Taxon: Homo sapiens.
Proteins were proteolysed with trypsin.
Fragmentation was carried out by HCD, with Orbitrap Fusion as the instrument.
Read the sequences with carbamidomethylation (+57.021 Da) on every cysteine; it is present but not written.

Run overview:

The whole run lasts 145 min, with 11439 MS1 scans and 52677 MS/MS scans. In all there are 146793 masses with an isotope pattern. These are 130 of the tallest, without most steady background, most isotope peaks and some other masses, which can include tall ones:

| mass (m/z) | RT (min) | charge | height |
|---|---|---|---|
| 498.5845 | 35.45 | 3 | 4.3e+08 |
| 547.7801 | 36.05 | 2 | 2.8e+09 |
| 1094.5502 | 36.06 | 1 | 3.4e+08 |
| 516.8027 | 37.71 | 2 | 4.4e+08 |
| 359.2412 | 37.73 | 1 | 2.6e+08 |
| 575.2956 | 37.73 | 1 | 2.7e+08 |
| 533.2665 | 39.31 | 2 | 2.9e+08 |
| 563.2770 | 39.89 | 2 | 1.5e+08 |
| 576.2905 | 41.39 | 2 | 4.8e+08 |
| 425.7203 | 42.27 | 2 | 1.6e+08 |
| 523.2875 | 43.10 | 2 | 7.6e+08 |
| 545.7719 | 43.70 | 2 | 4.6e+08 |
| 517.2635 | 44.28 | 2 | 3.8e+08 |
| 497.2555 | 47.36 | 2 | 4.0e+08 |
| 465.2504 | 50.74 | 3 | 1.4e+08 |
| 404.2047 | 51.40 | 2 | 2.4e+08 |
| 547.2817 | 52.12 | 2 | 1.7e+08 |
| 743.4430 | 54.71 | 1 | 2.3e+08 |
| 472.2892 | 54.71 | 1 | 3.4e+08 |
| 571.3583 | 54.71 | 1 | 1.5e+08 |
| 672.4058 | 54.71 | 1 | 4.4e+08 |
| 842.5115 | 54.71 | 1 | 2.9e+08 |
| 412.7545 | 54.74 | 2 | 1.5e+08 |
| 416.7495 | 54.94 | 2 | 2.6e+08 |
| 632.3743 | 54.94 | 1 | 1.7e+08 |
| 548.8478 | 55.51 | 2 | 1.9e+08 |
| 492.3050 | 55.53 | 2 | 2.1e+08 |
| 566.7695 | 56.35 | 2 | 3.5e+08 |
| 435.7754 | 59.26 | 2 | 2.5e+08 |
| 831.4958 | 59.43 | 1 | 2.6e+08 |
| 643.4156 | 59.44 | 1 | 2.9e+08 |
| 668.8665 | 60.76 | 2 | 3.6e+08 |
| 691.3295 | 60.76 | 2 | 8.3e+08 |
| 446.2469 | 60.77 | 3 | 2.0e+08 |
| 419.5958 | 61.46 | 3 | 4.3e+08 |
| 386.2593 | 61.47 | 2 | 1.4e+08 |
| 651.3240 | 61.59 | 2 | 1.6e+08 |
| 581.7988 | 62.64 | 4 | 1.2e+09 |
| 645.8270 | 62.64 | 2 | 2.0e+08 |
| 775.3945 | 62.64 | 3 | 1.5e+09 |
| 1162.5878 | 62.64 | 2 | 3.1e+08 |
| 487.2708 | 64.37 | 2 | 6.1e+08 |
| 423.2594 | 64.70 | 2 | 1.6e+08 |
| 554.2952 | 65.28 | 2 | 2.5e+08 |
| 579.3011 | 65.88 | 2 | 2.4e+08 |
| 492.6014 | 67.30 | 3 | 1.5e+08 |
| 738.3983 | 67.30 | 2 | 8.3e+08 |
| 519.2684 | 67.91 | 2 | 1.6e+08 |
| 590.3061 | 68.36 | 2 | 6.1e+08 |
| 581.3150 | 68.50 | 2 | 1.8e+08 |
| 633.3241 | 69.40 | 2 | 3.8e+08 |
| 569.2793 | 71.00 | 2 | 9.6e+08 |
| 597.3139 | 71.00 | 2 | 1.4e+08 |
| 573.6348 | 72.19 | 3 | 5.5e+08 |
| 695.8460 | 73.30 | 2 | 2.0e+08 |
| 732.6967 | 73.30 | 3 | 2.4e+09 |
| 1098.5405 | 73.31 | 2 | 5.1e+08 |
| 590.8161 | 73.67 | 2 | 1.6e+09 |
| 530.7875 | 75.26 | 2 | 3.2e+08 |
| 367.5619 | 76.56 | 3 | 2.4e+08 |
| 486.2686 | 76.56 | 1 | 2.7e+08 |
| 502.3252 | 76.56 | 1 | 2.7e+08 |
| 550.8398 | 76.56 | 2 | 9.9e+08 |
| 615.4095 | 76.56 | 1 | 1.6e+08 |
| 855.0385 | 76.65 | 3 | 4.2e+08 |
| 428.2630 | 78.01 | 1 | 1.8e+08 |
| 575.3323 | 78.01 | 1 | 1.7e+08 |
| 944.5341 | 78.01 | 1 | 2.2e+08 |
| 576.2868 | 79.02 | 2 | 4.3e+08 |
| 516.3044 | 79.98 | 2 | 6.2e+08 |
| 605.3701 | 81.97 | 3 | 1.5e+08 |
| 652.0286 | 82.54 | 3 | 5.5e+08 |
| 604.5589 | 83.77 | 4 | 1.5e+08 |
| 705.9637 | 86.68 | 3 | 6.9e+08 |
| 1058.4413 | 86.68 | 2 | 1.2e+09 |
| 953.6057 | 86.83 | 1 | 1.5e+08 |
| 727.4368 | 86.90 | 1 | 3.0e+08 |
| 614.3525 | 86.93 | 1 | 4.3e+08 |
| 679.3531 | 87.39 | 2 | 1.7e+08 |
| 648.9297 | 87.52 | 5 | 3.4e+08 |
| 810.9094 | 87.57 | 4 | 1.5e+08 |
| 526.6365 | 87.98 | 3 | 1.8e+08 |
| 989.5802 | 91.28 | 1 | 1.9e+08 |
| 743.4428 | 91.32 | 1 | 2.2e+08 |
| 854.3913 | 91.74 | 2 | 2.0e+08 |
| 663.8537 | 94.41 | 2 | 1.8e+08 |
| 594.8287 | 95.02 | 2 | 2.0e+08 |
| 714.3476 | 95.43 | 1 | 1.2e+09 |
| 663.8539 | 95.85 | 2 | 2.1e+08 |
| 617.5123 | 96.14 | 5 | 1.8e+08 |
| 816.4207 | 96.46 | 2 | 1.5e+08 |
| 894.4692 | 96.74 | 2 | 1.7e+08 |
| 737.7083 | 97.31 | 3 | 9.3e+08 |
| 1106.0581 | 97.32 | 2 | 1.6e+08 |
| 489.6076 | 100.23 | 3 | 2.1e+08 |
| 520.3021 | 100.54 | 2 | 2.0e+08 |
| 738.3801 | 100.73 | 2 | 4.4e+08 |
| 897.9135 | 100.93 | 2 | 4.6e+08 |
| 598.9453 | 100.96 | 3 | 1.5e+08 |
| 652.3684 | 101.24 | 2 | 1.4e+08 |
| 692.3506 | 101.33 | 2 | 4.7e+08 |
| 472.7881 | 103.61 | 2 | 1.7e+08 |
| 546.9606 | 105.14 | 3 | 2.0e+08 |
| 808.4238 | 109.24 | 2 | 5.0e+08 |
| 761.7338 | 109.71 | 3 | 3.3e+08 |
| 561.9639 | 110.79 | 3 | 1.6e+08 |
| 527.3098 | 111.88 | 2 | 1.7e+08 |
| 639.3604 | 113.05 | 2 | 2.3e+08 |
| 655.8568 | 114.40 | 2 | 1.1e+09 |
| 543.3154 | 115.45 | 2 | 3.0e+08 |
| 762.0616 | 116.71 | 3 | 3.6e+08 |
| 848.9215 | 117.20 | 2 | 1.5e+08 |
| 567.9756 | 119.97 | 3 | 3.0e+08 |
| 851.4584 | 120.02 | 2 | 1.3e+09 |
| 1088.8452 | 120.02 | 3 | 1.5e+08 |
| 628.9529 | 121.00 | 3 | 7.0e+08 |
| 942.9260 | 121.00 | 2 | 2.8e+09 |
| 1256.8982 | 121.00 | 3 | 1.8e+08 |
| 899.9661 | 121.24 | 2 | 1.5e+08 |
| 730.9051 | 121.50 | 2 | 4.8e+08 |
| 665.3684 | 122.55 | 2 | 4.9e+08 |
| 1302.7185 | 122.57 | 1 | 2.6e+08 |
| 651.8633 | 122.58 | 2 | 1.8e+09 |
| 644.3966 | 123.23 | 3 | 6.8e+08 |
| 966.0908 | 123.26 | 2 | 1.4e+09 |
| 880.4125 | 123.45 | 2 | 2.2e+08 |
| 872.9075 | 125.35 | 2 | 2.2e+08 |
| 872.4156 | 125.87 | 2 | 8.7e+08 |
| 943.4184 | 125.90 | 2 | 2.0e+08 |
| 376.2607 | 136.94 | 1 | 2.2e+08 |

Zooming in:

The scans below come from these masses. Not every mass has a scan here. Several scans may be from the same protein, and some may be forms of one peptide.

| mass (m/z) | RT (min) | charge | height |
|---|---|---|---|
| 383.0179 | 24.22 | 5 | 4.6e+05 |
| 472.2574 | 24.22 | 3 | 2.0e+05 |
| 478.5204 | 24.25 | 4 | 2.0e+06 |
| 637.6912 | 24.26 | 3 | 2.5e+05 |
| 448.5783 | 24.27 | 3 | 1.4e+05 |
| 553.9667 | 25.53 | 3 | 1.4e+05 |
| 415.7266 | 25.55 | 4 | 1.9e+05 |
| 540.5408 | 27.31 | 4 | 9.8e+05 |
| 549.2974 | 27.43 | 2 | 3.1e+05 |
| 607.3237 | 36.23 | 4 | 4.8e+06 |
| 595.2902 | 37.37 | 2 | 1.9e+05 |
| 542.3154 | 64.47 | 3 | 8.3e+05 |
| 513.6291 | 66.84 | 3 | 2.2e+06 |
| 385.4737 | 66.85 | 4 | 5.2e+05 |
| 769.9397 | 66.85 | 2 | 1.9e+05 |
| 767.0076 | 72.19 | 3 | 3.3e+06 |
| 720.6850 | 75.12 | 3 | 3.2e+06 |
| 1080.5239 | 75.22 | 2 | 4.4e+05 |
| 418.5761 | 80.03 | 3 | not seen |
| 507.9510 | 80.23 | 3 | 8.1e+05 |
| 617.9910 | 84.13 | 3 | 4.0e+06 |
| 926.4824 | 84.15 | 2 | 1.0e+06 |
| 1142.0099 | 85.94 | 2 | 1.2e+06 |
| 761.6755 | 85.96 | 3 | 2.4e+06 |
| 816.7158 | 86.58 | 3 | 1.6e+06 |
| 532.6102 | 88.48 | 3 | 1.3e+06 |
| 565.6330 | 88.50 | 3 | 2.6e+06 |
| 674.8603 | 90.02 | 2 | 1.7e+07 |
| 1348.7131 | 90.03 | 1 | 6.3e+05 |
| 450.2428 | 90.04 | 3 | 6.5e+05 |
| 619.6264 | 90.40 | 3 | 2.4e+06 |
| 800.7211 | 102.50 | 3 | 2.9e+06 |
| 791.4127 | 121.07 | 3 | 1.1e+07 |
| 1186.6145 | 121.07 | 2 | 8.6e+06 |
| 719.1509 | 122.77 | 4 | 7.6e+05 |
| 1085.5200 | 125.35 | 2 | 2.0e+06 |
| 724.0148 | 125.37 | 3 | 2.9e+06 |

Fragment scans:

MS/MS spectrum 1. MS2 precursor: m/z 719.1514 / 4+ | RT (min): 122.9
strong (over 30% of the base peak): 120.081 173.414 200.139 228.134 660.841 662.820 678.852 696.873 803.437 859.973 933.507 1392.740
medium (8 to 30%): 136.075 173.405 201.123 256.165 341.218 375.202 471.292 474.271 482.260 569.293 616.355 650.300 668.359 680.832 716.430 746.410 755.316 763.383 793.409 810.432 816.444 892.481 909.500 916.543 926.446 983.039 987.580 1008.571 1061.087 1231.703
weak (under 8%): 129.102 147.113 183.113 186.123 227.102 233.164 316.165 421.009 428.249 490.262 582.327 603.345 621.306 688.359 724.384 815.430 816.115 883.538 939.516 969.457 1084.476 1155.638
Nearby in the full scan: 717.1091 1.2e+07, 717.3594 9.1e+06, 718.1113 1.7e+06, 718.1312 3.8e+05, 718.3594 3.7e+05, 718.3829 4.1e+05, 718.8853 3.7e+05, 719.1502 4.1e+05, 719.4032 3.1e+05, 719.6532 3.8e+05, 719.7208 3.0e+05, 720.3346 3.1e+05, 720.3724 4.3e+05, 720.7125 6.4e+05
Candidate sequences:
- NLISPDLGVVFLNVPENLKNPEPNIK | 99%
From: Microtubule-associated protein 1B (MAP1B, P46821)
Ions assigned: 696.87 [y12++], 803.44 [y14++], 933.51 [y16++], 200.14 [a2+], 1392.74 [y12+], 228.13 [b2+], 859.97 [y15++], 120.08 [immonium F], 983.04 [y17++], 471.29 [y4+], 909.50 [b9+], 341.22 [b3+], 810.43 [b8+], 746.41 [y13++], 816.44 [y22+++ 13C], 375.20 [internal FLN], 256.17 [internal GVV], 1061.09 [y19++], 201.12 [internal IS], 1008.57 [b10+], 482.26 [internal PDLGV], 793.41 [b8-NH3+], 474.27 [internal VFLN], 892.48 [b9-NH3+], 816.12 [y22+++], 939.52 [y8+], 1155.64 [b11+], 582.33 [y5-H2O+], 147.11 [y1+], 129.10 [y1-H2O+], 183.11 [internal IS-H2O], 428.25 [b4+], 688.36 [y12-NH3++], 227.10 [internal PE]

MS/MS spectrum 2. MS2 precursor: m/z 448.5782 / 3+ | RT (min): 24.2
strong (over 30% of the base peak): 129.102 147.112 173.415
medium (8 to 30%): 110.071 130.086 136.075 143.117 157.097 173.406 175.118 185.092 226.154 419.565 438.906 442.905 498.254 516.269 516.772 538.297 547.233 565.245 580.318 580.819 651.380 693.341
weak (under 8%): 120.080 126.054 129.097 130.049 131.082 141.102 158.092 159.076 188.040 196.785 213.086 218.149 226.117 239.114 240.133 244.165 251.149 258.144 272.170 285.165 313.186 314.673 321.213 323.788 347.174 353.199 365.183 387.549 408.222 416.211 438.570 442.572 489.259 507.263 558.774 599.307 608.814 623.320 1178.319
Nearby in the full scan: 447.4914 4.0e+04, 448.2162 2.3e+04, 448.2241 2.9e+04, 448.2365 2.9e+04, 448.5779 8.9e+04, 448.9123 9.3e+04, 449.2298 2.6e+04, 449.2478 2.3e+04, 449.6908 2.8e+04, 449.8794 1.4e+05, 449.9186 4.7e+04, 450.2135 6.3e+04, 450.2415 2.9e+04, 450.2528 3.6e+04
Candidate sequences:
- SPKPAGLKESSDK | 99%
From: Microtubule-associated protein 1B (MAP1B, P46821)
Ions assigned: 129.10 [y1-H2O+], 147.11 [y1+], 565.25 [y5+], 516.77 [y10++ 13C], 516.27 [y10++], 651.38 [b7+], 442.91 [precursor-NH3+++], 419.57 [y12+++], 130.09 [y1-NH3+], 185.09 [b2+], 157.10 [b3++], 693.34 [y6+], 547.23 [y5-H2O+], 580.32 [y11++], 538.30 [b6+], 599.31 [b12++], 442.57 [precursor-H2O+++], 347.17 [y6++], 507.26 [y10-H2O++], 226.12 [internal PAG], 313.19 [b3+]

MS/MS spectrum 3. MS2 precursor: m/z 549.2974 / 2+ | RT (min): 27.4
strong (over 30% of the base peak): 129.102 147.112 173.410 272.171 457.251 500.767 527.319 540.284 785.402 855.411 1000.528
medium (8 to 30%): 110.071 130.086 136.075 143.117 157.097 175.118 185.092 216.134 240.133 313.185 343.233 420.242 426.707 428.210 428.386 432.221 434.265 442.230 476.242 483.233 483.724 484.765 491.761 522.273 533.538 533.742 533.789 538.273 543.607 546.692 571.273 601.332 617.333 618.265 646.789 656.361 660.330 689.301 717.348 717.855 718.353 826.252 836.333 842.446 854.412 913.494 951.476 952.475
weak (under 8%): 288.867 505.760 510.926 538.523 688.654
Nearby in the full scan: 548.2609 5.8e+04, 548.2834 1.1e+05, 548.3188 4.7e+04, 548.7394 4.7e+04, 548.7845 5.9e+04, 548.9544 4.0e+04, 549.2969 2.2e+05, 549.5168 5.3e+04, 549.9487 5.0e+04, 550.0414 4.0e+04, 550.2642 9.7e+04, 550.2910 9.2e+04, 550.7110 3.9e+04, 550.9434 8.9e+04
Candidate sequences:
- PSKEEPSPVK | 99%
From: Microtubule-associated protein 1B (MAP1B, P46821)
Ions assigned: 129.10 [y1-H2O+], 785.40 [y7+], 500.77 [y9++], 457.25 [y8++], 540.28 [precursor-H2O++], 147.11 [y1+], 1000.53 [y9+], 527.32 [y5+], 913.49 [y8+], 185.09 [b2+], 571.27 [b5+], 313.19 [b3+], 130.09 [y1-NH3+], 157.10 [a2+], 656.36 [y6+], 476.24 [b9++], 491.76 [y9-H2O++], 426.71 [b8++], 442.23 [b4+], 951.48 [b9+], 343.23 [y3+]

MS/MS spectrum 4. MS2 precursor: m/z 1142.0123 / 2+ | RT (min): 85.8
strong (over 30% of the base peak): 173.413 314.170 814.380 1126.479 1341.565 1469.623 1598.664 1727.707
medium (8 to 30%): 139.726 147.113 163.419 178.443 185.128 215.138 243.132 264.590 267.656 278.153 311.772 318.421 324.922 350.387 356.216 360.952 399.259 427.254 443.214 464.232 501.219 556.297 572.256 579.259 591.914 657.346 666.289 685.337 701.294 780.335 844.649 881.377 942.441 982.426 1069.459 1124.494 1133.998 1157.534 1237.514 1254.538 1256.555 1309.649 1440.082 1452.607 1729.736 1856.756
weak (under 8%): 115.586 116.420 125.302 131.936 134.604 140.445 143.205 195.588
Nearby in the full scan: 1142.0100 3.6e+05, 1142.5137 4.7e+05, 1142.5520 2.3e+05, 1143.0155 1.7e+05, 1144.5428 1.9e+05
Candidate sequences:
- IAELEEEQSQGSTTNSDWMK | 99%
From: Microtubule-associated protein 1B (MAP1B, P46821)
Ions assigned: 1341.57 [y12+], 1126.48 [y10+], 314.17 [b3+], 1727.71 [y15+], 1598.66 [y14+], 1469.62 [y13+], 814.38 [b7+], 780.34 [y6+], 464.23 [y3+], 881.38 [y7+], 666.29 [y5+], 1254.54 [y11+], 685.34 [b6+], 982.43 [y8+], 443.21 [internal AELE], 556.30 [b5+], 579.26 [y4+], 1069.46 [y9+], 1856.76 [y16+], 1237.51 [y11-NH3+], 278.15 [y2+], 942.44 [b8+], 185.13 [b2+], 1452.61 [y13-NH3+], 427.25 [b4+], 1157.53 [b10+], 657.35 [a6+], 215.14 [internal EL-CO], 501.22 [internal ELEE], 147.11 [y1+], 399.26 [a4+], 243.13 [internal EL]

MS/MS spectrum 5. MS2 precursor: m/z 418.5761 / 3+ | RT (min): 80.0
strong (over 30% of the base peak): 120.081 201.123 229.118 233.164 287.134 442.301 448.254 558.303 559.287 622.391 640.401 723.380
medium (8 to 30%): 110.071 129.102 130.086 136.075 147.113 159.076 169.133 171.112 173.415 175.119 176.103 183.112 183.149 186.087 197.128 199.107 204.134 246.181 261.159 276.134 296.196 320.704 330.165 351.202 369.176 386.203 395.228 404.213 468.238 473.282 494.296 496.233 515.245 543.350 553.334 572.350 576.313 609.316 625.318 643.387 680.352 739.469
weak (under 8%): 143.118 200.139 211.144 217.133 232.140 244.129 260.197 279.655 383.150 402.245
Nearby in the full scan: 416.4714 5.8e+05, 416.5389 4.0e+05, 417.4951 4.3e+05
Candidate sequences:
- DLTGQVPTPVVK | 99%
From: Microtubule-associated protein 1B (MAP1B, P46821)
Ions assigned: 201.12 [a2+], 640.40 [y6+], 442.30 [y4+], 287.13 [internal TGQ], 622.39 [y6-H2O+], 229.12 [b2+], 129.10 [y1-H2O+], 147.11 [y1+], 246.18 [y2+], 330.17 [b3+], 296.20 [internal PVV], 543.35 [y5+], 395.23 [internal VPTP], 320.70 [y6++], 130.09 [y1-NH3+], 515.25 [b5+], 369.18 [b4-H2O+], 386.20 [internal TGQV], 494.30 [internal PTPVV], 739.47 [y7+]

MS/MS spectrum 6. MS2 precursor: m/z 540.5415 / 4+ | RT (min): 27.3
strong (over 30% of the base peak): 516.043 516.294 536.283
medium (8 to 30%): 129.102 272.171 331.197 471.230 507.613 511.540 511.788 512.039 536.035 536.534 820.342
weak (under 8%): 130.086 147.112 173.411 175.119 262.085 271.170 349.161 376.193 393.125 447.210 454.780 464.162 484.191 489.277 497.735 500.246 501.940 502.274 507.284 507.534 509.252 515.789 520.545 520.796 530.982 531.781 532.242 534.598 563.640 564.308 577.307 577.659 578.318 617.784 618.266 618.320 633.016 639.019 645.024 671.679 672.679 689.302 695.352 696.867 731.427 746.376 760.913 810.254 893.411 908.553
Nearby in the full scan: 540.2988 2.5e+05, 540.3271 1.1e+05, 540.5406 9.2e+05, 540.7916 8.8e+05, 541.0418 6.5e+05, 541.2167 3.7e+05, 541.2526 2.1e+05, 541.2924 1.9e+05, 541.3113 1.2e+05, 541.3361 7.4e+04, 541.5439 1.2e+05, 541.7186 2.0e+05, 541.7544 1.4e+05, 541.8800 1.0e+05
Candidate sequences:
- QRADSRES(+79.97)LKPAAKPLPSK | 30%
- QRADS(+79.97)RESLKPAAKPLPSK | 25%
- anything else | 45%
The doubt is over which residue is modified.
From: Microtubule-associated protein 1B (MAP1B, P46821), if the peptide is right
Ions assigned (best match): 516.04 [precursor-H3PO4++++], 516.29 [precursor-H3PO4++++ 13C], 536.28 [precursor-NH3++++], 536.53 [precursor-NH3++++ 13C], 536.04 [precursor-H2O++++], 129.10 [y1-H2O+], 331.20 [y3+], 471.23 [b4+], 454.78 [y9++], 577.31 [b10-H3PO4++], 563.64 [y15+++], 147.11 [y1+], 696.87 [b13-H3PO4++], 908.55 [y9+], 130.09 [y1-NH3+], 760.91 [b14-H3PO4++], 271.17 [y5++], 617.78 [b10-NH3++], 671.68 [b18+++]

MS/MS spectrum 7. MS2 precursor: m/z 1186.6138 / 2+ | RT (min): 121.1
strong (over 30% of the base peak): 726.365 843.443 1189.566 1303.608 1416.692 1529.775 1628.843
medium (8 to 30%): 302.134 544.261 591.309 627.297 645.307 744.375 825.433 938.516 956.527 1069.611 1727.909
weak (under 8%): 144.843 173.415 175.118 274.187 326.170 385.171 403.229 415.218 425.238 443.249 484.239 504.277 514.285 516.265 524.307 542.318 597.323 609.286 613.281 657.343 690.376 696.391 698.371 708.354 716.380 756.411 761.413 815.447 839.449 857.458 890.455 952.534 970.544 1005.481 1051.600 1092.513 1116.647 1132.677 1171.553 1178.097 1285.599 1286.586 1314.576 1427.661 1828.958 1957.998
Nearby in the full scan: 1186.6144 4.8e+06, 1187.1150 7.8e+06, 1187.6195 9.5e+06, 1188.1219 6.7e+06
Candidate sequences:
- SDVLETVVLINPSDEAVSTEVR | 99%
From: Microtubule-associated protein 1B (MAP1B, P46821)
Ions assigned: 1303.61 [y12+], 1189.57 [y11+], 1416.69 [y13+], 1529.78 [y14+], 1628.84 [y15+], 726.37 [b7-H2O+], 843.44 [b8+], 956.53 [b9+], 744.38 [b7+], 825.43 [b8-H2O+], 627.30 [b6-H2O+], 938.52 [b9-H2O+], 591.31 [y5+], 645.31 [b6+], 1069.61 [b10+], 544.26 [b5+], 302.13 [b3+], 1727.91 [y16+], 890.46 [y8+], 1828.96 [y17+], 415.22 [b4+], 1286.59 [y12-NH3+], 1051.60 [b10-H2O+], 761.41 [y7+], 274.19 [y2+], 1092.51 [y10+], 690.38 [y6+], 504.28 [y4+], 403.23 [y3+], 1958.00 [y18+], 1005.48 [y9+], 175.12 [y1+], 1285.60 [y12-H2O+], 716.38 [a7+], 1171.55 [y11-H2O+], 815.45 [a8+], 516.27 [a5+], 1178.10 [precursor-NH3++], 443.25 [internal VLET]

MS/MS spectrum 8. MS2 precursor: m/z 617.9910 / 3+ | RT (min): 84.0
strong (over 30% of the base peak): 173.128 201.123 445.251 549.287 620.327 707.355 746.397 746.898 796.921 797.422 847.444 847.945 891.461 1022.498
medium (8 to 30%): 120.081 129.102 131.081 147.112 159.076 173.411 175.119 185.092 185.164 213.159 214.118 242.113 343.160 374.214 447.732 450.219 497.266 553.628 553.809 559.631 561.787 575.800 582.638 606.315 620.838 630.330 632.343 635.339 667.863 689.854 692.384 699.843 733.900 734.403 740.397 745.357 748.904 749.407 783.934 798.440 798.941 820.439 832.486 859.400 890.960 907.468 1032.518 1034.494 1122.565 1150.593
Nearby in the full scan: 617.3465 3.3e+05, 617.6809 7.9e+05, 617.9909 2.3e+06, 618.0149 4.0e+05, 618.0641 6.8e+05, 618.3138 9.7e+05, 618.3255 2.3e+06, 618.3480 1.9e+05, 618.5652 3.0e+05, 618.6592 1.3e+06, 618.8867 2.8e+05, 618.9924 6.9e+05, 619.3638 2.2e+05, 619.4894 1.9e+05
Candidate sequences:
- ASTTLDIKDSISAVSSEK | 99%
From: Microtubule-associated protein 1B (MAP1B, P46821)
Ions assigned: 707.36 [y7+], 847.95 [y16++ 13C], 797.42 [y15++ 13C], 746.90 [y14++ 13C], 847.44 [y16++], 796.92 [y15++], 746.40 [y14++], 173.13 [internal SI-CO], 201.12 [internal SI], 1022.50 [y10+], 891.46 [y17++ 13C], 549.29 [y5+], 620.33 [y6+], 450.22 [y4+], 689.85 [y13++], 159.08 [b2+], 890.96 [y17++], 1032.52 [b10+], 129.10 [y1-H2O+], 131.08 [a2+], 632.34 [y12++], 575.80 [y11++], 1150.59 [y11+], 343.16 [b4-H2O+], 242.11 [b3-H2O+], 907.47 [y9+], 820.44 [y8+], 147.11 [y1+]
Probable co-eluting peptide: LVPGRHDIAFVEFENDGQAGAAR (4+, m/z 618.06): 175.12 [y1+], 213.16 [b2+], 374.21 [y4+], 445.25 [y5+], 630.33 [y7+], 745.36 [y8+], 859.40 [y9+]

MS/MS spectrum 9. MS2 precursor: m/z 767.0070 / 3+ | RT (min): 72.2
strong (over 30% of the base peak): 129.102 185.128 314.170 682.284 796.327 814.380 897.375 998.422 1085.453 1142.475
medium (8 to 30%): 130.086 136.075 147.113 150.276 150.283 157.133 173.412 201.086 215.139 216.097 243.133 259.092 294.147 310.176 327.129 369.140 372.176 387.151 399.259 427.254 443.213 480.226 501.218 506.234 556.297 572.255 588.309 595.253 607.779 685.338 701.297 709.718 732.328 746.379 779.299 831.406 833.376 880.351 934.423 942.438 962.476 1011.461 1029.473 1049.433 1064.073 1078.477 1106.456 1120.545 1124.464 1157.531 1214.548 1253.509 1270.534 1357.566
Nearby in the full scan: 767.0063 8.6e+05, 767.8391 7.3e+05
Relative to scan 4, the neutral mass is about 15.99 Da heavier. The peaks in common include that scan's b3+, b4+, b5+, b6+, b7+, b8+, b10+ and y1+. Moved by the same mass: that scan's y2+ to 294.15, y3+ to 480.23, y4+ to 595.25, y5+ to 682.28, y6+ to 796.33.
Candidate sequences:
- IAELEEEQSQGSTTNSDWM(+15.99)K | 99%
From: Microtubule-associated protein 1B (MAP1B, P46821)
Ions assigned: 1142.48 [y10+], 897.38 [y7+], 314.17 [b3+], 185.13 [b2+], 998.42 [y8+], 796.33 [y6+], 814.38 [b7+], 682.28 [y5+], 129.10 [y1-H2O+], 1085.45 [y9+], 157.13 [a2+], 942.44 [b8+], 556.30 [b5+], 685.34 [b6+], 427.25 [b4+], 595.25 [y4+], 480.23 [y3+], 1078.48 [y10-CH4SO+], 216.10 [internal QS], 294.15 [y2+], 147.11 [y1+], 243.13 [internal EL], 833.38 [y7-CH4SO+], 1357.57 [y12+], 443.21 [internal AELE], 1011.46 [b9-H2O+], 1124.46 [y10-H2O+], 934.42 [y8-CH4SO+], 1049.43 [y18-NH3++], 1270.53 [y11+], 732.33 [y6-CH4SO+], 1029.47 [b9+], 372.18 [internal ELE], 201.09 [internal AE], 1253.51 [y11-NH3+], 1214.55 [b11+], 215.14 [internal EL-CO], 399.26 [a4+], 130.09 [y1-NH3+], 259.09 [internal EE], 369.14 [internal EEQ-H2O], 1157.53 [b10+], 501.22 [internal ELEE], 880.35 [y7-NH3+], 387.15 [internal EEQ], 779.30 [y6-NH3+]

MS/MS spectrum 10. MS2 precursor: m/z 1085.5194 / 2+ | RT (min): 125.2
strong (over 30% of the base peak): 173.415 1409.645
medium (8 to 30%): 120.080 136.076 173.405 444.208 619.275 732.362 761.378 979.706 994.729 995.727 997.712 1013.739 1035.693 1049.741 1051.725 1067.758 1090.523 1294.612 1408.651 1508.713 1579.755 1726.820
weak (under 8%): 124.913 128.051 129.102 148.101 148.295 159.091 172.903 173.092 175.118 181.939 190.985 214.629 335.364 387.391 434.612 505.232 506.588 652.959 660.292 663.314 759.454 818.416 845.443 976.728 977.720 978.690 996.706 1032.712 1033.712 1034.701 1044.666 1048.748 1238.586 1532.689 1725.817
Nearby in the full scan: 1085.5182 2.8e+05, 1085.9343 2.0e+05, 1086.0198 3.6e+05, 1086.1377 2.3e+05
Candidate sequences:
- GDSALFAVN(+0.98)GFNMLINGGSER | 98%
From: Microtubule-associated protein 1B (MAP1B, P46821)
Ions assigned: 1409.65 [y13+], 1579.76 [y15+], 1508.71 [y14+], 619.28 [y6+], 1294.61 [y12+], 1726.82 [y16+], 444.21 [b5+], 120.08 [immonium F], 732.36 [y7+], 1090.52 [y10+], 761.38 [b8+], 845.44 [y8+], 175.12 [y1+], 505.23 [y5+]

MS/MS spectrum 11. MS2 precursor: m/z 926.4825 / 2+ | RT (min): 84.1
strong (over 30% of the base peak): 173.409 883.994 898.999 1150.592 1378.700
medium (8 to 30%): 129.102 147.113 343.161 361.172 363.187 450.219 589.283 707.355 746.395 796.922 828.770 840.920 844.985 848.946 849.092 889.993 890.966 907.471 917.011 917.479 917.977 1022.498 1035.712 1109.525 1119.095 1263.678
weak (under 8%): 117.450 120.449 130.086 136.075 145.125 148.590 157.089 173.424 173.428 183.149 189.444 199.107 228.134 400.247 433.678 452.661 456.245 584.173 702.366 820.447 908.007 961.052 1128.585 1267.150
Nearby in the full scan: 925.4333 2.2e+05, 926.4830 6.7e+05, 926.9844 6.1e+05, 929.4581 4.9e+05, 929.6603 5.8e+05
The same neutral mass as scan 8, at another charge and at about the same time. Shared peaks include that scan's y7+, y8+, y9+, y10+, y11+, y14++, y15++ and y17++.
Candidate sequences:
- ASTTLDIKDSISAVSSEK | 99%
From: Microtubule-associated protein 1B (MAP1B, P46821)
Ions assigned: 1150.59 [y11+], 1378.70 [y13+], 917.98 [precursor-H2O++ 13C], 1263.68 [y12+], 1022.50 [y10+], 917.48 [precursor-H2O++], 907.47 [y9+], 589.28 [b6+], 707.36 [y7+], 746.40 [y14++], 450.22 [y4+], 363.19 [y3+], 343.16 [b4-H2O+], 796.92 [y15++], 129.10 [y1-H2O+], 147.11 [y1+], 890.97 [y17++], 361.17 [b4+], 820.45 [y8+], 702.37 [b7+], 1128.59 [b11-NH3+], 456.25 [b5-H2O+], 130.09 [y1-NH3+]

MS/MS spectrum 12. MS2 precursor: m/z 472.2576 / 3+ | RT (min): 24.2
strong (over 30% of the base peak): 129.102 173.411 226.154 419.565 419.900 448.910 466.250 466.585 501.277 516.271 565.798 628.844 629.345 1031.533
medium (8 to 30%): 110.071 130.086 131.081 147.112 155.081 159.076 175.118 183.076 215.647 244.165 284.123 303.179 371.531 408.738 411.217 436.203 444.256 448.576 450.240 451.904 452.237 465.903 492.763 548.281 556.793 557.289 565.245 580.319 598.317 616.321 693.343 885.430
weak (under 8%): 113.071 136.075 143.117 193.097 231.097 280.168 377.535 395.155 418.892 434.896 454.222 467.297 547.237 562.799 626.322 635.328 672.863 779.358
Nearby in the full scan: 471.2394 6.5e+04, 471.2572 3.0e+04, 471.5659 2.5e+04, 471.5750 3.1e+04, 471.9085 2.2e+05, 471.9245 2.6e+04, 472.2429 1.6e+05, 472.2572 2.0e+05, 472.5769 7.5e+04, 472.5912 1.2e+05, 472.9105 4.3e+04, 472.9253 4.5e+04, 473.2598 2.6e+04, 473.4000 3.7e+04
Relative to scan 2, this peptide measures about 71.04 Da heavier. Shared peaks include scan 2's y1+, y5+, y6+, y10++, y11++ and y12+++.
Candidate sequences:
- ASPKPAGLKESSDK | 99%
From: Microtubule-associated protein 1B (MAP1B, P46821)
Ions assigned: 129.10 [y1-H2O+], 516.27 [y10++], 466.59 [precursor-H2O+++ 13C], 419.57 [y12+++], 466.25 [precursor-H2O+++], 629.35 [y12++ 13C], 1031.53 [y10+], 628.84 [y12++], 159.08 [b2+], 147.11 [y1+], 131.08 [a2+], 448.58 [y13+++], 580.32 [y11++], 565.25 [y5+], 130.09 [y1-NH3+], 693.34 [y6+], 436.20 [y4+], 547.24 [y5-H2O+], 467.30 [internal PAGLK]

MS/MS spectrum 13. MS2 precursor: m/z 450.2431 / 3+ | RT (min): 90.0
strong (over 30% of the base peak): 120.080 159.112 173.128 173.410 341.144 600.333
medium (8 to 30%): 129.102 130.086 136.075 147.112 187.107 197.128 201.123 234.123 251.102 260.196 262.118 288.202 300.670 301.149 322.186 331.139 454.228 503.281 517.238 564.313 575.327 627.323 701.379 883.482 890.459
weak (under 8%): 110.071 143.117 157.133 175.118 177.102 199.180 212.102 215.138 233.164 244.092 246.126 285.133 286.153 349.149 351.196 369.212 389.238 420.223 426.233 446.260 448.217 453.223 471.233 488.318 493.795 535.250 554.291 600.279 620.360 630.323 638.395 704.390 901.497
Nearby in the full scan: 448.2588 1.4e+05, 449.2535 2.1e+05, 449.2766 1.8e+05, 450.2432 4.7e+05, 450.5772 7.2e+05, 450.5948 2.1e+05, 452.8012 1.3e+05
Candidate sequences:
- SVNFSLTPNEIK | 99%
From: Microtubule-associated protein 1B (MAP1B, P46821)
Ions assigned: 600.33 [y5+], 159.11 [a2+], 173.13 [internal SL-CO], 120.08 [immonium F], 341.14 [internal PNE], 300.67 [y5++], 260.20 [y2+], 234.12 [internal NF-CO], 129.10 [y1-H2O+], 454.23 [internal PNEI], 187.11 [b2+], 262.12 [internal NF], 147.11 [y1+], 701.38 [y6+], 301.15 [b3+], 517.24 [b5-H2O+], 503.28 [y4+], 331.14 [internal NFS-H2O], 883.48 [y8-H2O+], 130.09 [y1-NH3+], 201.12 [internal SL], 197.13 [internal LT-H2O], 901.50 [y8+], 630.32 [b6-H2O+], 215.14 [internal LT], 349.15 [internal NFS], 212.10 [internal PN], 535.25 [b5+], 351.20 [y6++], 448.22 [b4+], 426.23 [internal LTPN], 244.09 [internal NE], 420.22 [a4+], 389.24 [y3+]

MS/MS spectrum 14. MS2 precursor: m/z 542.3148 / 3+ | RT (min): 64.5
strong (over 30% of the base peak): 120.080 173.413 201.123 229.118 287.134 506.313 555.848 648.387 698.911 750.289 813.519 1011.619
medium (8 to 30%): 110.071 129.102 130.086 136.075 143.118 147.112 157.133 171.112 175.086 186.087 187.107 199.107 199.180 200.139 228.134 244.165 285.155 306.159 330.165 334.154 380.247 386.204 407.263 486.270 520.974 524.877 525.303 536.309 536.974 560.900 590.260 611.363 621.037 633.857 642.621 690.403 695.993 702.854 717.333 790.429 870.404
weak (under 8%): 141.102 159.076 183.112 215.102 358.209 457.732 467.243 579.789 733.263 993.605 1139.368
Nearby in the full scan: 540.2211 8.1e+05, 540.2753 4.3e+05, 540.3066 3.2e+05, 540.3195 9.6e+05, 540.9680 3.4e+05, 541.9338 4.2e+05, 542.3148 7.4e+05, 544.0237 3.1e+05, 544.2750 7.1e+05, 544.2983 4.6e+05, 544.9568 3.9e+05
Candidate sequences:
- DLTGQVPTPVVK(+14.02)QTK | 35%
- anything else | 65%
From: Microtubule-associated protein 1B (MAP1B, P46821), if the peptide is right
Ions assigned: 201.12 [a2+], 506.31 [y9++], 1011.62 [y9+], 698.91 [y13++], 229.12 [b2+], 813.52 [y7+], 287.13 [internal TGQ], 555.85 [y10++], 648.39 [y12++], 407.26 [y7++], 129.10 [y1-H2O+], 186.09 [internal GQ], 147.11 [y1+], 386.20 [internal TGQV], 536.31 [precursor-H2O+++], 199.11 [internal PT], 611.36 [y11-NH3++], 228.13 [internal QV], 285.16 [internal GQV], 690.40 [y13-NH3++], 130.09 [y1-NH3+], 171.11 [internal PT-CO], 330.17 [b3+], 200.14 [internal QV-CO], 358.21 [y3-H2O+], 159.08 [internal TG], 993.61 [y9-H2O+]

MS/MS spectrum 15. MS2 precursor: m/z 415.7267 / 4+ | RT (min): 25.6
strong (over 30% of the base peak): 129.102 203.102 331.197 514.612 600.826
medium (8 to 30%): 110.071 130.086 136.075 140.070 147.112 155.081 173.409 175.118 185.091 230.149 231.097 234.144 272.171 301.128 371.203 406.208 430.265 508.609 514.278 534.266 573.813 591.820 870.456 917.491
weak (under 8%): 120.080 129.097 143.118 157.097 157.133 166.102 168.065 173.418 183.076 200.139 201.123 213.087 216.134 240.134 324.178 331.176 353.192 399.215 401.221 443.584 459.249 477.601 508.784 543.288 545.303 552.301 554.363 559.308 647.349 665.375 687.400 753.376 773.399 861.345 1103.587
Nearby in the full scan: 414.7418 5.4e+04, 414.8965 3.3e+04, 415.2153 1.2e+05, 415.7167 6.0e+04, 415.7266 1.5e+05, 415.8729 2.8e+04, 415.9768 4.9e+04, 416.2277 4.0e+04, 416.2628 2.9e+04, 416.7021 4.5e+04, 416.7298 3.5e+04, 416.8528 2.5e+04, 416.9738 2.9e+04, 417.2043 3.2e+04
Candidate sequences:
- TETKPSVTEKEVPSK | 99%
From: Microtubule-associated protein 1B (MAP1B, P46821)
Ions assigned: 129.10 [y1-H2O+], 600.83 [y11++], 331.20 [y3+], 203.10 [a2+], 234.14 [y2+], 147.11 [y1+], 130.09 [y1-NH3+], 231.10 [b2+], 917.49 [y8+], 430.27 [y4+], 591.82 [y11-H2O++], 552.30 [y10++], 559.31 [y5+], 213.09 [b2-H2O+], 459.25 [y8++], 508.78 [y9++], 443.58 [y12+++], 157.10 [y3-H2O++], 166.10 [y3++], 216.13 [y2-H2O+], 1103.59 [y10+], 687.40 [y6+]

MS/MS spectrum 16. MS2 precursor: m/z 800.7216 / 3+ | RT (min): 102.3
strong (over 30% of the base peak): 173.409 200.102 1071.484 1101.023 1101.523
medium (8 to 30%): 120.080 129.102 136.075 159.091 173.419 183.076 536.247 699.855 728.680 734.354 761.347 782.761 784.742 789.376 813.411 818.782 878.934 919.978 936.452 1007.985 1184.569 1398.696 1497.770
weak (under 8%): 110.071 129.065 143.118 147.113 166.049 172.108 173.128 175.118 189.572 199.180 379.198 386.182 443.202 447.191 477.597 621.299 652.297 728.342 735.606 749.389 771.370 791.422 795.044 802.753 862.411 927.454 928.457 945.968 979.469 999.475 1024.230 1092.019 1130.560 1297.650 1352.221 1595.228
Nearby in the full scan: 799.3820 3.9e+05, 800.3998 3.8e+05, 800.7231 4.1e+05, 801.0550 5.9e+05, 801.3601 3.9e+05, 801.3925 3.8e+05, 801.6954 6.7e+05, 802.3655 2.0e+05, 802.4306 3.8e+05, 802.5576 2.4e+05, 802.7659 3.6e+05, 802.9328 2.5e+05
Candidate sequences:
- AQWGSNMQVTLIPTHDSEVMR | 99%
From: Microtubule-associated protein 1B (MAP1B, P46821)
Ions assigned: 1071.48 [y9+], 1101.52 [y19++ 13C], 1101.02 [y19++], 200.10 [b2+], 1007.99 [y18++], 536.25 [y9++], 1184.57 [y10+], 159.09 [immonium W], 183.08 [b2-NH3+], 1398.70 [y12+], 699.86 [y12++], 734.35 [y19+++], 878.93 [y15++], 1497.77 [y13+], 813.41 [y14++], 175.12 [y1+], 999.48 [y18-NH3++], 927.45 [y16-NH3++], 979.47 [y17++], 795.04 [precursor-NH3+++], 386.18 [b3+], 1092.02 [y19-H2O++], 1297.65 [y11+], 172.11 [a2+], 110.07 [immonium H], 447.19 [internal SEVM], 749.39 [y13++], 443.20 [b4+], 621.30 [y5+]

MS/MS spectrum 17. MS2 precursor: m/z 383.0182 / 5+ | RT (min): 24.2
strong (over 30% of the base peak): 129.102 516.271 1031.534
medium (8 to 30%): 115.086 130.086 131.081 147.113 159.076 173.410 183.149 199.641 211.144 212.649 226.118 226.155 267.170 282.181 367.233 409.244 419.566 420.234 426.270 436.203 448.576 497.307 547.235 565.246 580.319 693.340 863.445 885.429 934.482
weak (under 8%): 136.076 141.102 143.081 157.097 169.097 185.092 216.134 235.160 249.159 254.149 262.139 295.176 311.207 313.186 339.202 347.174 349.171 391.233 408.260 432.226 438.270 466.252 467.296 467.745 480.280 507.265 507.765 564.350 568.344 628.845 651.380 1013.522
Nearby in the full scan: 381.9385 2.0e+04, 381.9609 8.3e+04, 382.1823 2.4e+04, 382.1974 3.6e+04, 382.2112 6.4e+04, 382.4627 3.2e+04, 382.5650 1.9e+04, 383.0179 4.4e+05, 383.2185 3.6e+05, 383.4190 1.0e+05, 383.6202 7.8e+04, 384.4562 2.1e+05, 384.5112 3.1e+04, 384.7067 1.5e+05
Compared with scan 12, the neutral mass is about 496.30 Da heavier. The two peak together, so the shorter may have broken off the longer in the ion source. Shared peaks include scan 12's y5+, y6+, y10+, y10++, y11++, y12++, y12+++ and y13+++.
Candidate sequences:
- SKPLAASPKPAGLKESSDK | 99%
From: Microtubule-associated protein 1B (MAP1B, P46821)
Ions assigned: 129.10 [y1-H2O+], 516.27 [y10++], 1031.53 [y10+], 226.16 [internal KP], 565.25 [y5+], 115.09 [internal AA-CO], 419.57 [y12+++], 436.20 [y4+], 693.34 [y6+], 448.58 [y13+++], 147.11 [y1+], 183.15 [internal PL-CO], 130.09 [y1-NH3+], 863.45 [y8+], 409.24 [b4-NH3+], 131.08 [internal AS-CO], 426.27 [b4+], 282.18 [internal PLA], 211.14 [internal PL], 547.24 [y5-H2O+], 580.32 [y11++], 934.48 [y9+], 226.12 [internal PAG], 497.31 [b5+], 159.08 [internal AS], 157.10 [b3++], 216.13 [b2+], 141.10 [internal PA-CO], 467.30 [internal PAGLK], 339.20 [internal PAGL], 480.28 [b5-NH3+], 347.17 [y6++], 349.17 [y3+], 313.19 [b3+], 467.75 [y9++], 262.14 [y2+], 432.23 [y8++], 169.10 [internal PA], 249.16 [b5++], 628.85 [y12++], 507.77 [y10-H2O++ 13C], 295.18 [b3-H2O+], 564.35 [internal PKPAGL], 408.26 [b4-H2O+], 507.27 [y10-H2O++], 185.09 [internal SP], 143.08 [internal AA], 1013.52 [y10-H2O+], 568.34 [b6+]

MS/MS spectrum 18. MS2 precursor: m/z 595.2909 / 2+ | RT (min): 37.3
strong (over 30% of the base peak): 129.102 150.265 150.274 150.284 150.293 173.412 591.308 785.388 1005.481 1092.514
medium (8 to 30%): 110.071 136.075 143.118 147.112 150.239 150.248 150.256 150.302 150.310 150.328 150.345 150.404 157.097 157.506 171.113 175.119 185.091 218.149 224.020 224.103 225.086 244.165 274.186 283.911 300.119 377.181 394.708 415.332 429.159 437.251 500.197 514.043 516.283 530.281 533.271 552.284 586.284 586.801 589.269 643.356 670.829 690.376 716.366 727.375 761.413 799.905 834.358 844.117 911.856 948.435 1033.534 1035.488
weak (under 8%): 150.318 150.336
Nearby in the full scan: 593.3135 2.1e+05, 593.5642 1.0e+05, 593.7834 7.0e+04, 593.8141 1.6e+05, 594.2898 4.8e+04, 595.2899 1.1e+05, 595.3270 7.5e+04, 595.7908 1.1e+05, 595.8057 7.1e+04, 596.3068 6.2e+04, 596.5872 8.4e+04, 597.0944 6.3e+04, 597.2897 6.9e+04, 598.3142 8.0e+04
Compared with scan 7, this peptide measures about 1182.65 Da lighter. The peaks in common include that scan's y1+, y2+, y5+, y6+, y7+, y9+ and y10+.
Candidate sequences:
- PSDEAVSTEVR | 99%
From: Microtubule-associated protein 1B (MAP1B, P46821)
Ions assigned: 1092.51 [y10+], 591.31 [y5+], 1005.48 [y9+], 761.41 [y7+], 690.38 [y6+], 185.09 [b2+], 175.12 [y1+], 429.16 [b4+], 300.12 [b3+], 274.19 [y2+], 586.28 [precursor-H2O++], 500.20 [b5+], 157.10 [a2+]

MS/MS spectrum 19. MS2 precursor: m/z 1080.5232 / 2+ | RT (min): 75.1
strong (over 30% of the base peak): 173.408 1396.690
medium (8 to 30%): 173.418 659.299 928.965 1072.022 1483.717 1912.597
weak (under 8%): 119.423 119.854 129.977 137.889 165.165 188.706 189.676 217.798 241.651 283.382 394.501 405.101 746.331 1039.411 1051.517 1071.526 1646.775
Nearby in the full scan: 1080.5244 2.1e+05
Candidate sequences:
- ESSPLYSPTFSDSTSAVKEK | 90%
From: Microtubule-associated protein 1B (MAP1B, P46821)
Ions assigned: 1396.69 [y13+], 928.97 [y17++], 1483.72 [y14+], 659.30 [b6-H2O+], 1071.53 [precursor-H2O++], 746.33 [b7-H2O+], 1051.52 [y10+], 1646.78 [y15+]

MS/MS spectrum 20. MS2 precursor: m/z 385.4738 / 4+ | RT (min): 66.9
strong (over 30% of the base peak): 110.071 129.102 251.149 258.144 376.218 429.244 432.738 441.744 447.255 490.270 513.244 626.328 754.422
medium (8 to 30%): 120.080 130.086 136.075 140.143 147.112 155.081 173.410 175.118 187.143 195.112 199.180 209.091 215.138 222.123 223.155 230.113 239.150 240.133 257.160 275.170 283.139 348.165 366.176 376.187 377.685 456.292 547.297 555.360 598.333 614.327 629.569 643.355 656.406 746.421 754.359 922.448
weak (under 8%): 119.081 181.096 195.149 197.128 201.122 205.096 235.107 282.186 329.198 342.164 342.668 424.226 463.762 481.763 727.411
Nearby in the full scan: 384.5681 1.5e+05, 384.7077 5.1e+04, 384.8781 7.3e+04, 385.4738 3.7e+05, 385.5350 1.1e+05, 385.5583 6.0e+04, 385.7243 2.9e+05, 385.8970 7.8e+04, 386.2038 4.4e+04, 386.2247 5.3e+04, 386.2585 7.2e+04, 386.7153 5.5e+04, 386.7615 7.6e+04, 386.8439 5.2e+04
Candidate sequences:
- HLDFLKQPLATQK | 99%
From: Microtubule-associated protein 1B (MAP1B, P46821)
Ions assigned: 447.26 [y4+], 432.74 [b7-H2O++], 626.33 [b5+], 754.42 [b6+], 129.10 [y1-H2O+], 441.74 [b7++], 110.07 [immonium H], 513.24 [b4+], 429.24 [y4-H2O+], 251.15 [b2+], 258.14 [y2-NH3+], 490.27 [b8++], 376.22 [y3+], 147.11 [y1+], 120.08 [immonium F], 223.16 [a2+], 257.16 [y2-H2O+], 366.18 [b3+], 275.17 [y2+], 130.09 [y1-NH3+], 230.11 [internal TQ], 598.33 [a5+], 348.17 [b3-H2O+], 376.19 [internal LDF], 329.20 [y6++]

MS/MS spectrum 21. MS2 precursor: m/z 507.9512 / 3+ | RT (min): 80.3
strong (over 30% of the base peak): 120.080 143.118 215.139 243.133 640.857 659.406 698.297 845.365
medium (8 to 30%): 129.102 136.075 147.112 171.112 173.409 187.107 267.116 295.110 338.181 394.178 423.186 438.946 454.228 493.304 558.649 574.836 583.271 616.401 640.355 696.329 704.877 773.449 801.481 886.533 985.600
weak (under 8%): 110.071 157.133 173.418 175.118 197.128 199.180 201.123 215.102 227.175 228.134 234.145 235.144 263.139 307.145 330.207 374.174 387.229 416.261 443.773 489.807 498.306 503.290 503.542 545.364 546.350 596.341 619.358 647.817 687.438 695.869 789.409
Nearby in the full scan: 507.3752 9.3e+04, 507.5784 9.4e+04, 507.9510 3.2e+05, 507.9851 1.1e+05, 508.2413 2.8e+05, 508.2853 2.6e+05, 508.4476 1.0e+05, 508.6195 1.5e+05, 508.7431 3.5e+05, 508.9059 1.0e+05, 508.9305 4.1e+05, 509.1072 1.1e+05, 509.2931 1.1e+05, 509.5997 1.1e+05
Candidate sequences:
- LEMYVLNPVK(+14.02)SSK | 85%
- anything else | 15%
From: Microtubule-associated protein 1B (MAP1B, P46821)
Ions assigned: 243.13 [b2+], 215.14 [a2+], 640.86 [y11++ 13C], 659.41 [y6+], 640.36 [y11++], 773.45 [y7+], 136.08 [immonium Y], 886.53 [y8+], 574.84 [y10++], 704.88 [y12++], 129.10 [y1-H2O+], 493.30 [y9++], 985.60 [y9+], 147.11 [y1+], 394.18 [internal MYV], 443.77 [y8++], 695.87 [y12-H2O++], 234.15 [y2+], 374.17 [b3+], 330.21 [y6++], 387.23 [y7++]

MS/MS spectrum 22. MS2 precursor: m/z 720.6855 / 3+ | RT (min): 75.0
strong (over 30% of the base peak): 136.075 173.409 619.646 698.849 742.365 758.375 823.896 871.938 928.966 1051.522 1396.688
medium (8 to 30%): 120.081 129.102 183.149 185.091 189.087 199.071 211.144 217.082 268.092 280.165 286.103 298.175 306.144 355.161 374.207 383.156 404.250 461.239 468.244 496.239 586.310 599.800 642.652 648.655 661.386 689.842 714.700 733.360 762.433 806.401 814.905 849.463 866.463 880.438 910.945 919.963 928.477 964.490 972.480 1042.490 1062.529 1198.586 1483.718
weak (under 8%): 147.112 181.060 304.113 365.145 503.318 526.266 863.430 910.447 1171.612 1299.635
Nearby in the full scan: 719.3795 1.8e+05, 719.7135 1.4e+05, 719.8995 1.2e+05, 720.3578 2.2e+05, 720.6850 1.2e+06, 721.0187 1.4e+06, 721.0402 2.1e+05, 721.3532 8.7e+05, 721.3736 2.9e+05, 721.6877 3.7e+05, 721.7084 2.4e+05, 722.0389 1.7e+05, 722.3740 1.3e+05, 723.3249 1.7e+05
Same neutral mass as scan 19, in a different charge state and at about the same time. Recurring here: that scan's y10+, y13+, y14+ and y17++.
Candidate sequences:
- ESSPLYSPTFSDSTSAVKEK | 99%
From: Microtubule-associated protein 1B (MAP1B, P46821)
Ions assigned: 742.37 [y14++], 823.90 [y15++], 928.97 [y17++], 698.85 [y13++], 619.65 [y17+++], 1051.52 [y10+], 1396.69 [y13+], 136.08 [immonium Y], 880.44 [y16++], 183.15 [internal PL-CO], 286.10 [b3-H2O+], 383.16 [b4-H2O+], 211.14 [internal PL], 129.10 [y1-H2O+], 199.07 [b2-H2O+], 496.24 [b5-H2O+], 964.49 [y9+], 120.08 [immonium F], 1198.59 [y11+], 972.48 [y18++], 661.39 [y6+], 461.24 [internal SPLY], 404.25 [y3+], 849.46 [y8+], 733.36 [y14-H2O++], 762.43 [y7+], 1483.72 [y14+], 648.66 [y18+++], 189.09 [a2+], 374.21 [internal PLY], 280.17 [internal SPL-H2O], 599.80 [y11++], 919.96 [y17-H2O++], 217.08 [b2+], 689.84 [y13-H2O++], 298.18 [internal SPL], 185.09 [internal SP], 147.11 [y1+], 526.27 [y10++], 503.32 [y4+], 1299.64 [y12+], 304.11 [b3+]

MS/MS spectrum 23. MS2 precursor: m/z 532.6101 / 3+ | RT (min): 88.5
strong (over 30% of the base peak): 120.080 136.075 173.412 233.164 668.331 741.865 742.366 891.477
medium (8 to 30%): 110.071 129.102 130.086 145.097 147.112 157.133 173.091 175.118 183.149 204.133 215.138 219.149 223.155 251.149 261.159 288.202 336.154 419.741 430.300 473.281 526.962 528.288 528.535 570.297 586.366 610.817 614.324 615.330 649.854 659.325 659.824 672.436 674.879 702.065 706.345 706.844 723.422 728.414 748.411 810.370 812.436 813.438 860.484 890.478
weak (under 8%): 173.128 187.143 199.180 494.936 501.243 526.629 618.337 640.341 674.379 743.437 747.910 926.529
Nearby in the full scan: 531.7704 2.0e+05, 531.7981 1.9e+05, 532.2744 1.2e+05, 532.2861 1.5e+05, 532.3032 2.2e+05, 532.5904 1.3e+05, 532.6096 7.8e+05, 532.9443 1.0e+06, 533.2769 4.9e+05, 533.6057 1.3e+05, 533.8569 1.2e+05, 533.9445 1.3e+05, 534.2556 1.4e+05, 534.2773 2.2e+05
Candidate sequences:
- LFDTMQHHLALNR | 99%
From: Microtubule-associated protein 1B (MAP1B, P46821)
Ions assigned: 668.33 [y11++], 742.37 [y12++ 13C], 120.08 [immonium F], 233.16 [a2+], 741.87 [y12++], 610.82 [y10++], 110.07 [immonium H], 723.42 [y6+], 586.37 [y5+], 261.16 [b2+], 175.12 [y1+], 473.28 [y4+], 659.82 [y11-NH3++], 860.48 [y7+], 659.33 [y11-H2O++]

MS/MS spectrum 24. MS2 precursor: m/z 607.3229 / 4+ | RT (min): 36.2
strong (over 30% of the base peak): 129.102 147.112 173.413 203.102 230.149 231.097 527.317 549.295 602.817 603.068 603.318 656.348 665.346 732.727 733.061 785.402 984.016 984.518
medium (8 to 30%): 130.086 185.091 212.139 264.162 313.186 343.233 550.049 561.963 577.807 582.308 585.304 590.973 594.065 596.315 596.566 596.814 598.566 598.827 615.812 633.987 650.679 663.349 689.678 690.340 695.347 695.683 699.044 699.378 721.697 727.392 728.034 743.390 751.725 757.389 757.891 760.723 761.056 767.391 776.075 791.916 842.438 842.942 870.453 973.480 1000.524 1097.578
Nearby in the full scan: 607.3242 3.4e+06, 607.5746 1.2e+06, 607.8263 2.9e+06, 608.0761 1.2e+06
Relative to scan 15, this peptide measures about 766.38 Da heavier. Recurring here: that scan's b2+ and y1+. Moved by the same mass, divided by the ion's charge: scan 15's y2+ to 1000.52 (y9+ here), y3+ to 1097.58 (y10+ here), y3++ to 549.30 (y10++ here), y8++ to 842.44 (y15++ here), y11++ to 984.02 (y18++ here).
Candidate sequences:
- TETKPSVTEKEVPSKEEPSPVK | 99%
From: Microtubule-associated protein 1B (MAP1B, P46821)
Ions assigned: 603.07 [precursor-NH3++++], 129.10 [y1-H2O+], 733.06 [y20+++ 13C], 984.52 [y18++ 13C], 527.32 [y5+], 203.10 [a2+], 231.10 [b2+], 984.02 [y18++], 603.32 [precursor-NH3++++ 13C], 732.73 [y20+++], 602.82 [precursor-H2O++++], 785.40 [y7+], 230.15 [internal TK], 549.30 [y10++], 665.35 [b12++], 147.11 [y1+], 695.68 [b19+++ 13C], 699.38 [y19+++ 13C], 633.99 [b17+++], 1097.58 [y10+], 761.06 [b21+++ 13C], 598.83 [y11++], 695.35 [b19+++], 842.94 [y15++ 13C], 130.09 [y1-NH3+], 343.23 [y3+], 615.81 [b11++], 727.39 [y13++], 757.89 [b14++ 13C], 743.39 [b7+], 663.35 [y12++], 757.39 [b14++], 973.48 [b9+], 760.72 [b21+++], 842.44 [y15++], 185.09 [internal PS], 1000.52 [y9+], 561.96 [y15+++], 699.04 [y19+++], 212.14 [internal TK-H2O], 313.19 [internal KPS], 791.92 [y14++], 590.97 [b16+++], 767.39 [y7-H2O+], 264.16 [y5++]

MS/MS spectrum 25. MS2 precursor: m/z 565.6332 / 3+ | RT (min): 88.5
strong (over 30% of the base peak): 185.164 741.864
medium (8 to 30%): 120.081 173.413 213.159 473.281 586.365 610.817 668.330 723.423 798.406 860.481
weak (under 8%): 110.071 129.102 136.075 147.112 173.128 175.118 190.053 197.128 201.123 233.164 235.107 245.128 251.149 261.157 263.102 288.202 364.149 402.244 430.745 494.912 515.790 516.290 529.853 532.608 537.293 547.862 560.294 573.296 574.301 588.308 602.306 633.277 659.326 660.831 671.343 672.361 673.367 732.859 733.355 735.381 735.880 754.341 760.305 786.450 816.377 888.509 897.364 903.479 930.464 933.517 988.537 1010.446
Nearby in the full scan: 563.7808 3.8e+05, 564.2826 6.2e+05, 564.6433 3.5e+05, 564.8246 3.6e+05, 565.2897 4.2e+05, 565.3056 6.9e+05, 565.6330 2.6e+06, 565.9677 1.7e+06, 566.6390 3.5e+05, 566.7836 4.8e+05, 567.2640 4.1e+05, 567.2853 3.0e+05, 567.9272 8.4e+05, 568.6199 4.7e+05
Relative to scan 23, the neutral mass is about 99.07 Da heavier. The two peak together, so the shorter may have broken off the longer in the ion source. Shared peaks include scan 23's y1+, y4+, y5+, y6+, y7+, y10++, y11++ and y12++.
Candidate sequences:
- VLFDTMQHHLALNR | 99%
From: Microtubule-associated protein 1B (MAP1B, P46821)
Ions assigned: 741.86 [y12++], 185.16 [a2+], 668.33 [y11++], 610.82 [y10++], 213.16 [b2+], 798.41 [y13++], 723.42 [y6+], 120.08 [immonium F], 860.48 [y7+], 586.37 [y5+], 473.28 [y4+], 733.36 [y12-NH3++], 560.29 [y9++], 732.86 [y12-H2O++], 233.16 [internal LF-CO], 494.91 [y12+++], 430.75 [y7++], 110.07 [immonium H], 175.12 [y1+], 532.61 [y13+++], 364.15 [internal FDT], 988.54 [y8+], 659.33 [y11-H2O++], 263.10 [internal FD], 402.24 [y3+], 251.15 [internal HL], 602.31 [y10-NH3++], 261.16 [internal LF], 235.11 [internal FD-CO]

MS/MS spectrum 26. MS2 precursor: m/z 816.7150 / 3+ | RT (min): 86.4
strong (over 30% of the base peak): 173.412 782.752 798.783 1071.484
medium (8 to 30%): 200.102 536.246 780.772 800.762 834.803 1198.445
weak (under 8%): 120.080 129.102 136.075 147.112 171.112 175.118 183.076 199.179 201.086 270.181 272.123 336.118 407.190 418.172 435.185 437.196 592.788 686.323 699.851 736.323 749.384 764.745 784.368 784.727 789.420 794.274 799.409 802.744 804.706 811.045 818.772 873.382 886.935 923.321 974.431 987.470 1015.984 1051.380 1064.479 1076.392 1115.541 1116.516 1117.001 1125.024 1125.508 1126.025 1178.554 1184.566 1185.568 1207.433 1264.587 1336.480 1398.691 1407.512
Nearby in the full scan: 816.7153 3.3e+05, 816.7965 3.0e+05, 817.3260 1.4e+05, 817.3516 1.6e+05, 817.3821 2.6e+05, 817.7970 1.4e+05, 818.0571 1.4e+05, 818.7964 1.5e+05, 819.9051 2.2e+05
Relative to scan 16, the neutral mass is about 47.98 Da heavier. Shared peaks include scan 16's b2+, y1+, y9+, y9++, y10+, y12+, y12++ and y13++. Moved by the same mass, divided by the ion's charge: scan 16's y19++ to 1125.02.
Candidate sequences:
- AQW(+31.99)GSNM(+15.99)QVTLIPTHDSEVMR | 90%
From: Microtubule-associated protein 1B (MAP1B, P46821)
Ions assigned: 1071.48 [y9+], 536.25 [y9++], 200.10 [b2+], 1398.69 [y12+], 1015.98 [y18++], 175.12 [y1+], 183.08 [b2-NH3+], 592.79 [y10++], 437.20 [y7++], 418.17 [b3+], 886.94 [y15++], 1185.57 [y10+ 13C], 1125.02 [y19++], 873.38 [y7+], 974.43 [y8+], 1184.57 [y10+], 811.05 [precursor-NH3+++], 699.85 [y12++], 987.47 [y17++], 736.32 [y6+], 749.38 [y13++]

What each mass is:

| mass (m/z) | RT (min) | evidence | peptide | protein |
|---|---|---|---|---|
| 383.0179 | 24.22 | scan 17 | SKPLAASPKPAGLKESSDK | MAP1B |
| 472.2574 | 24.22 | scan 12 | ASPKPAGLKESSDK | MAP1B |
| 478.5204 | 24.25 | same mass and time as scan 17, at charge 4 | SKPLAASPKPAGLKESSDK | MAP1B |
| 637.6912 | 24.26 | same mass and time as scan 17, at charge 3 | SKPLAASPKPAGLKESSDK | MAP1B |
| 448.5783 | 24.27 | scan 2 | SPKPAGLKESSDK | MAP1B |
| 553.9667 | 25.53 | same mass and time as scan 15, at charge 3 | TETKPSVTEKEVPSK | MAP1B |
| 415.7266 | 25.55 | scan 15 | TETKPSVTEKEVPSK | MAP1B |
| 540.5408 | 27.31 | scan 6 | QRADSRES(+79.97)LKPAAKPLPSK (only a guess) | MAP1B, if the peptide is right |
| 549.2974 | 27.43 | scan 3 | PSKEEPSPVK | MAP1B |
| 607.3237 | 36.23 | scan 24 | TETKPSVTEKEVPSKEEPSPVK | MAP1B |
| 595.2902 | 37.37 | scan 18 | PSDEAVSTEVR | MAP1B |
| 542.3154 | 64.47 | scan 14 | DLTGQVPTPVVK(+14.02)QTK (only a guess) | MAP1B, if the peptide is right |
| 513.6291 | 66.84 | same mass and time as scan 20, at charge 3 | HLDFLKQPLATQK | MAP1B |
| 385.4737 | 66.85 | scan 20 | HLDFLKQPLATQK | MAP1B |
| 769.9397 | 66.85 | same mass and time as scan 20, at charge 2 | HLDFLKQPLATQK | MAP1B |
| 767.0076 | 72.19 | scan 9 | IAELEEEQSQGSTTNSDWM(+15.99)K | MAP1B |
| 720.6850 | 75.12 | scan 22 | ESSPLYSPTFSDSTSAVKEK | MAP1B |
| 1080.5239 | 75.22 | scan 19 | ESSPLYSPTFSDSTSAVKEK | MAP1B |
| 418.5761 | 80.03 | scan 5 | DLTGQVPTPVVK | MAP1B |
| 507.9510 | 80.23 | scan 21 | LEMYVLNPVK(+14.02)SSK | MAP1B |
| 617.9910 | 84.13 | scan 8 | ASTTLDIKDSISAVSSEK | MAP1B |
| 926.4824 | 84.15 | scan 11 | ASTTLDIKDSISAVSSEK | MAP1B |
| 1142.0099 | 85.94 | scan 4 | IAELEEEQSQGSTTNSDWMK | MAP1B |
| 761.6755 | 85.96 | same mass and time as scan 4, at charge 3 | IAELEEEQSQGSTTNSDWMK | MAP1B |
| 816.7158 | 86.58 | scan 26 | AQW(+31.99)GSNM(+15.99)QVTLIPTHDSEVMR | MAP1B |
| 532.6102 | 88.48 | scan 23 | LFDTMQHHLALNR | MAP1B |
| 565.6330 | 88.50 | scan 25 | VLFDTMQHHLALNR | MAP1B |
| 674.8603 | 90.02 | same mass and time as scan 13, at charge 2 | SVNFSLTPNEIK | MAP1B |
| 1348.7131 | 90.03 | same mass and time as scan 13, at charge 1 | SVNFSLTPNEIK | MAP1B |
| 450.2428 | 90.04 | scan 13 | SVNFSLTPNEIK | MAP1B |
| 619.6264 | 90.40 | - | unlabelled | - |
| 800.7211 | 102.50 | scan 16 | AQWGSNMQVTLIPTHDSEVMR | MAP1B |
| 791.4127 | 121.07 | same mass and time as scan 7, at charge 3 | SDVLETVVLINPSDEAVSTEVR | MAP1B |
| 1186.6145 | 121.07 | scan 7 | SDVLETVVLINPSDEAVSTEVR | MAP1B |
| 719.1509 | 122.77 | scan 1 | NLISPDLGVVFLNVPENLKNPEPNIK | MAP1B |
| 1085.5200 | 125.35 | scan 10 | GDSALFAVN(+0.98)GFNMLINGGSER | MAP1B |
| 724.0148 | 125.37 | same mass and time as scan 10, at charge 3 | GDSALFAVN(+0.98)GFNMLINGGSER | MAP1B |

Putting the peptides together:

- Scans 1, 2, 3, 4, 5, 7, 8, 9, 10, 11, 12, 13, 15, 16, 17, 18, 19, 20, 21, 22, 23, 24, 25 and 26: 20 peptides of Microtubule-associated protein 1B (MAP1B, P46821). These scans cover residues 104-125, 270-290, 328-373, 420-432, 507-531, 596-617, 1233-1250, 1276-1287, 1791-1810, 1836-1849, 2265-2283 and 2410-2430 of its 2468 residues. Scans 6 and 14 may belong here too.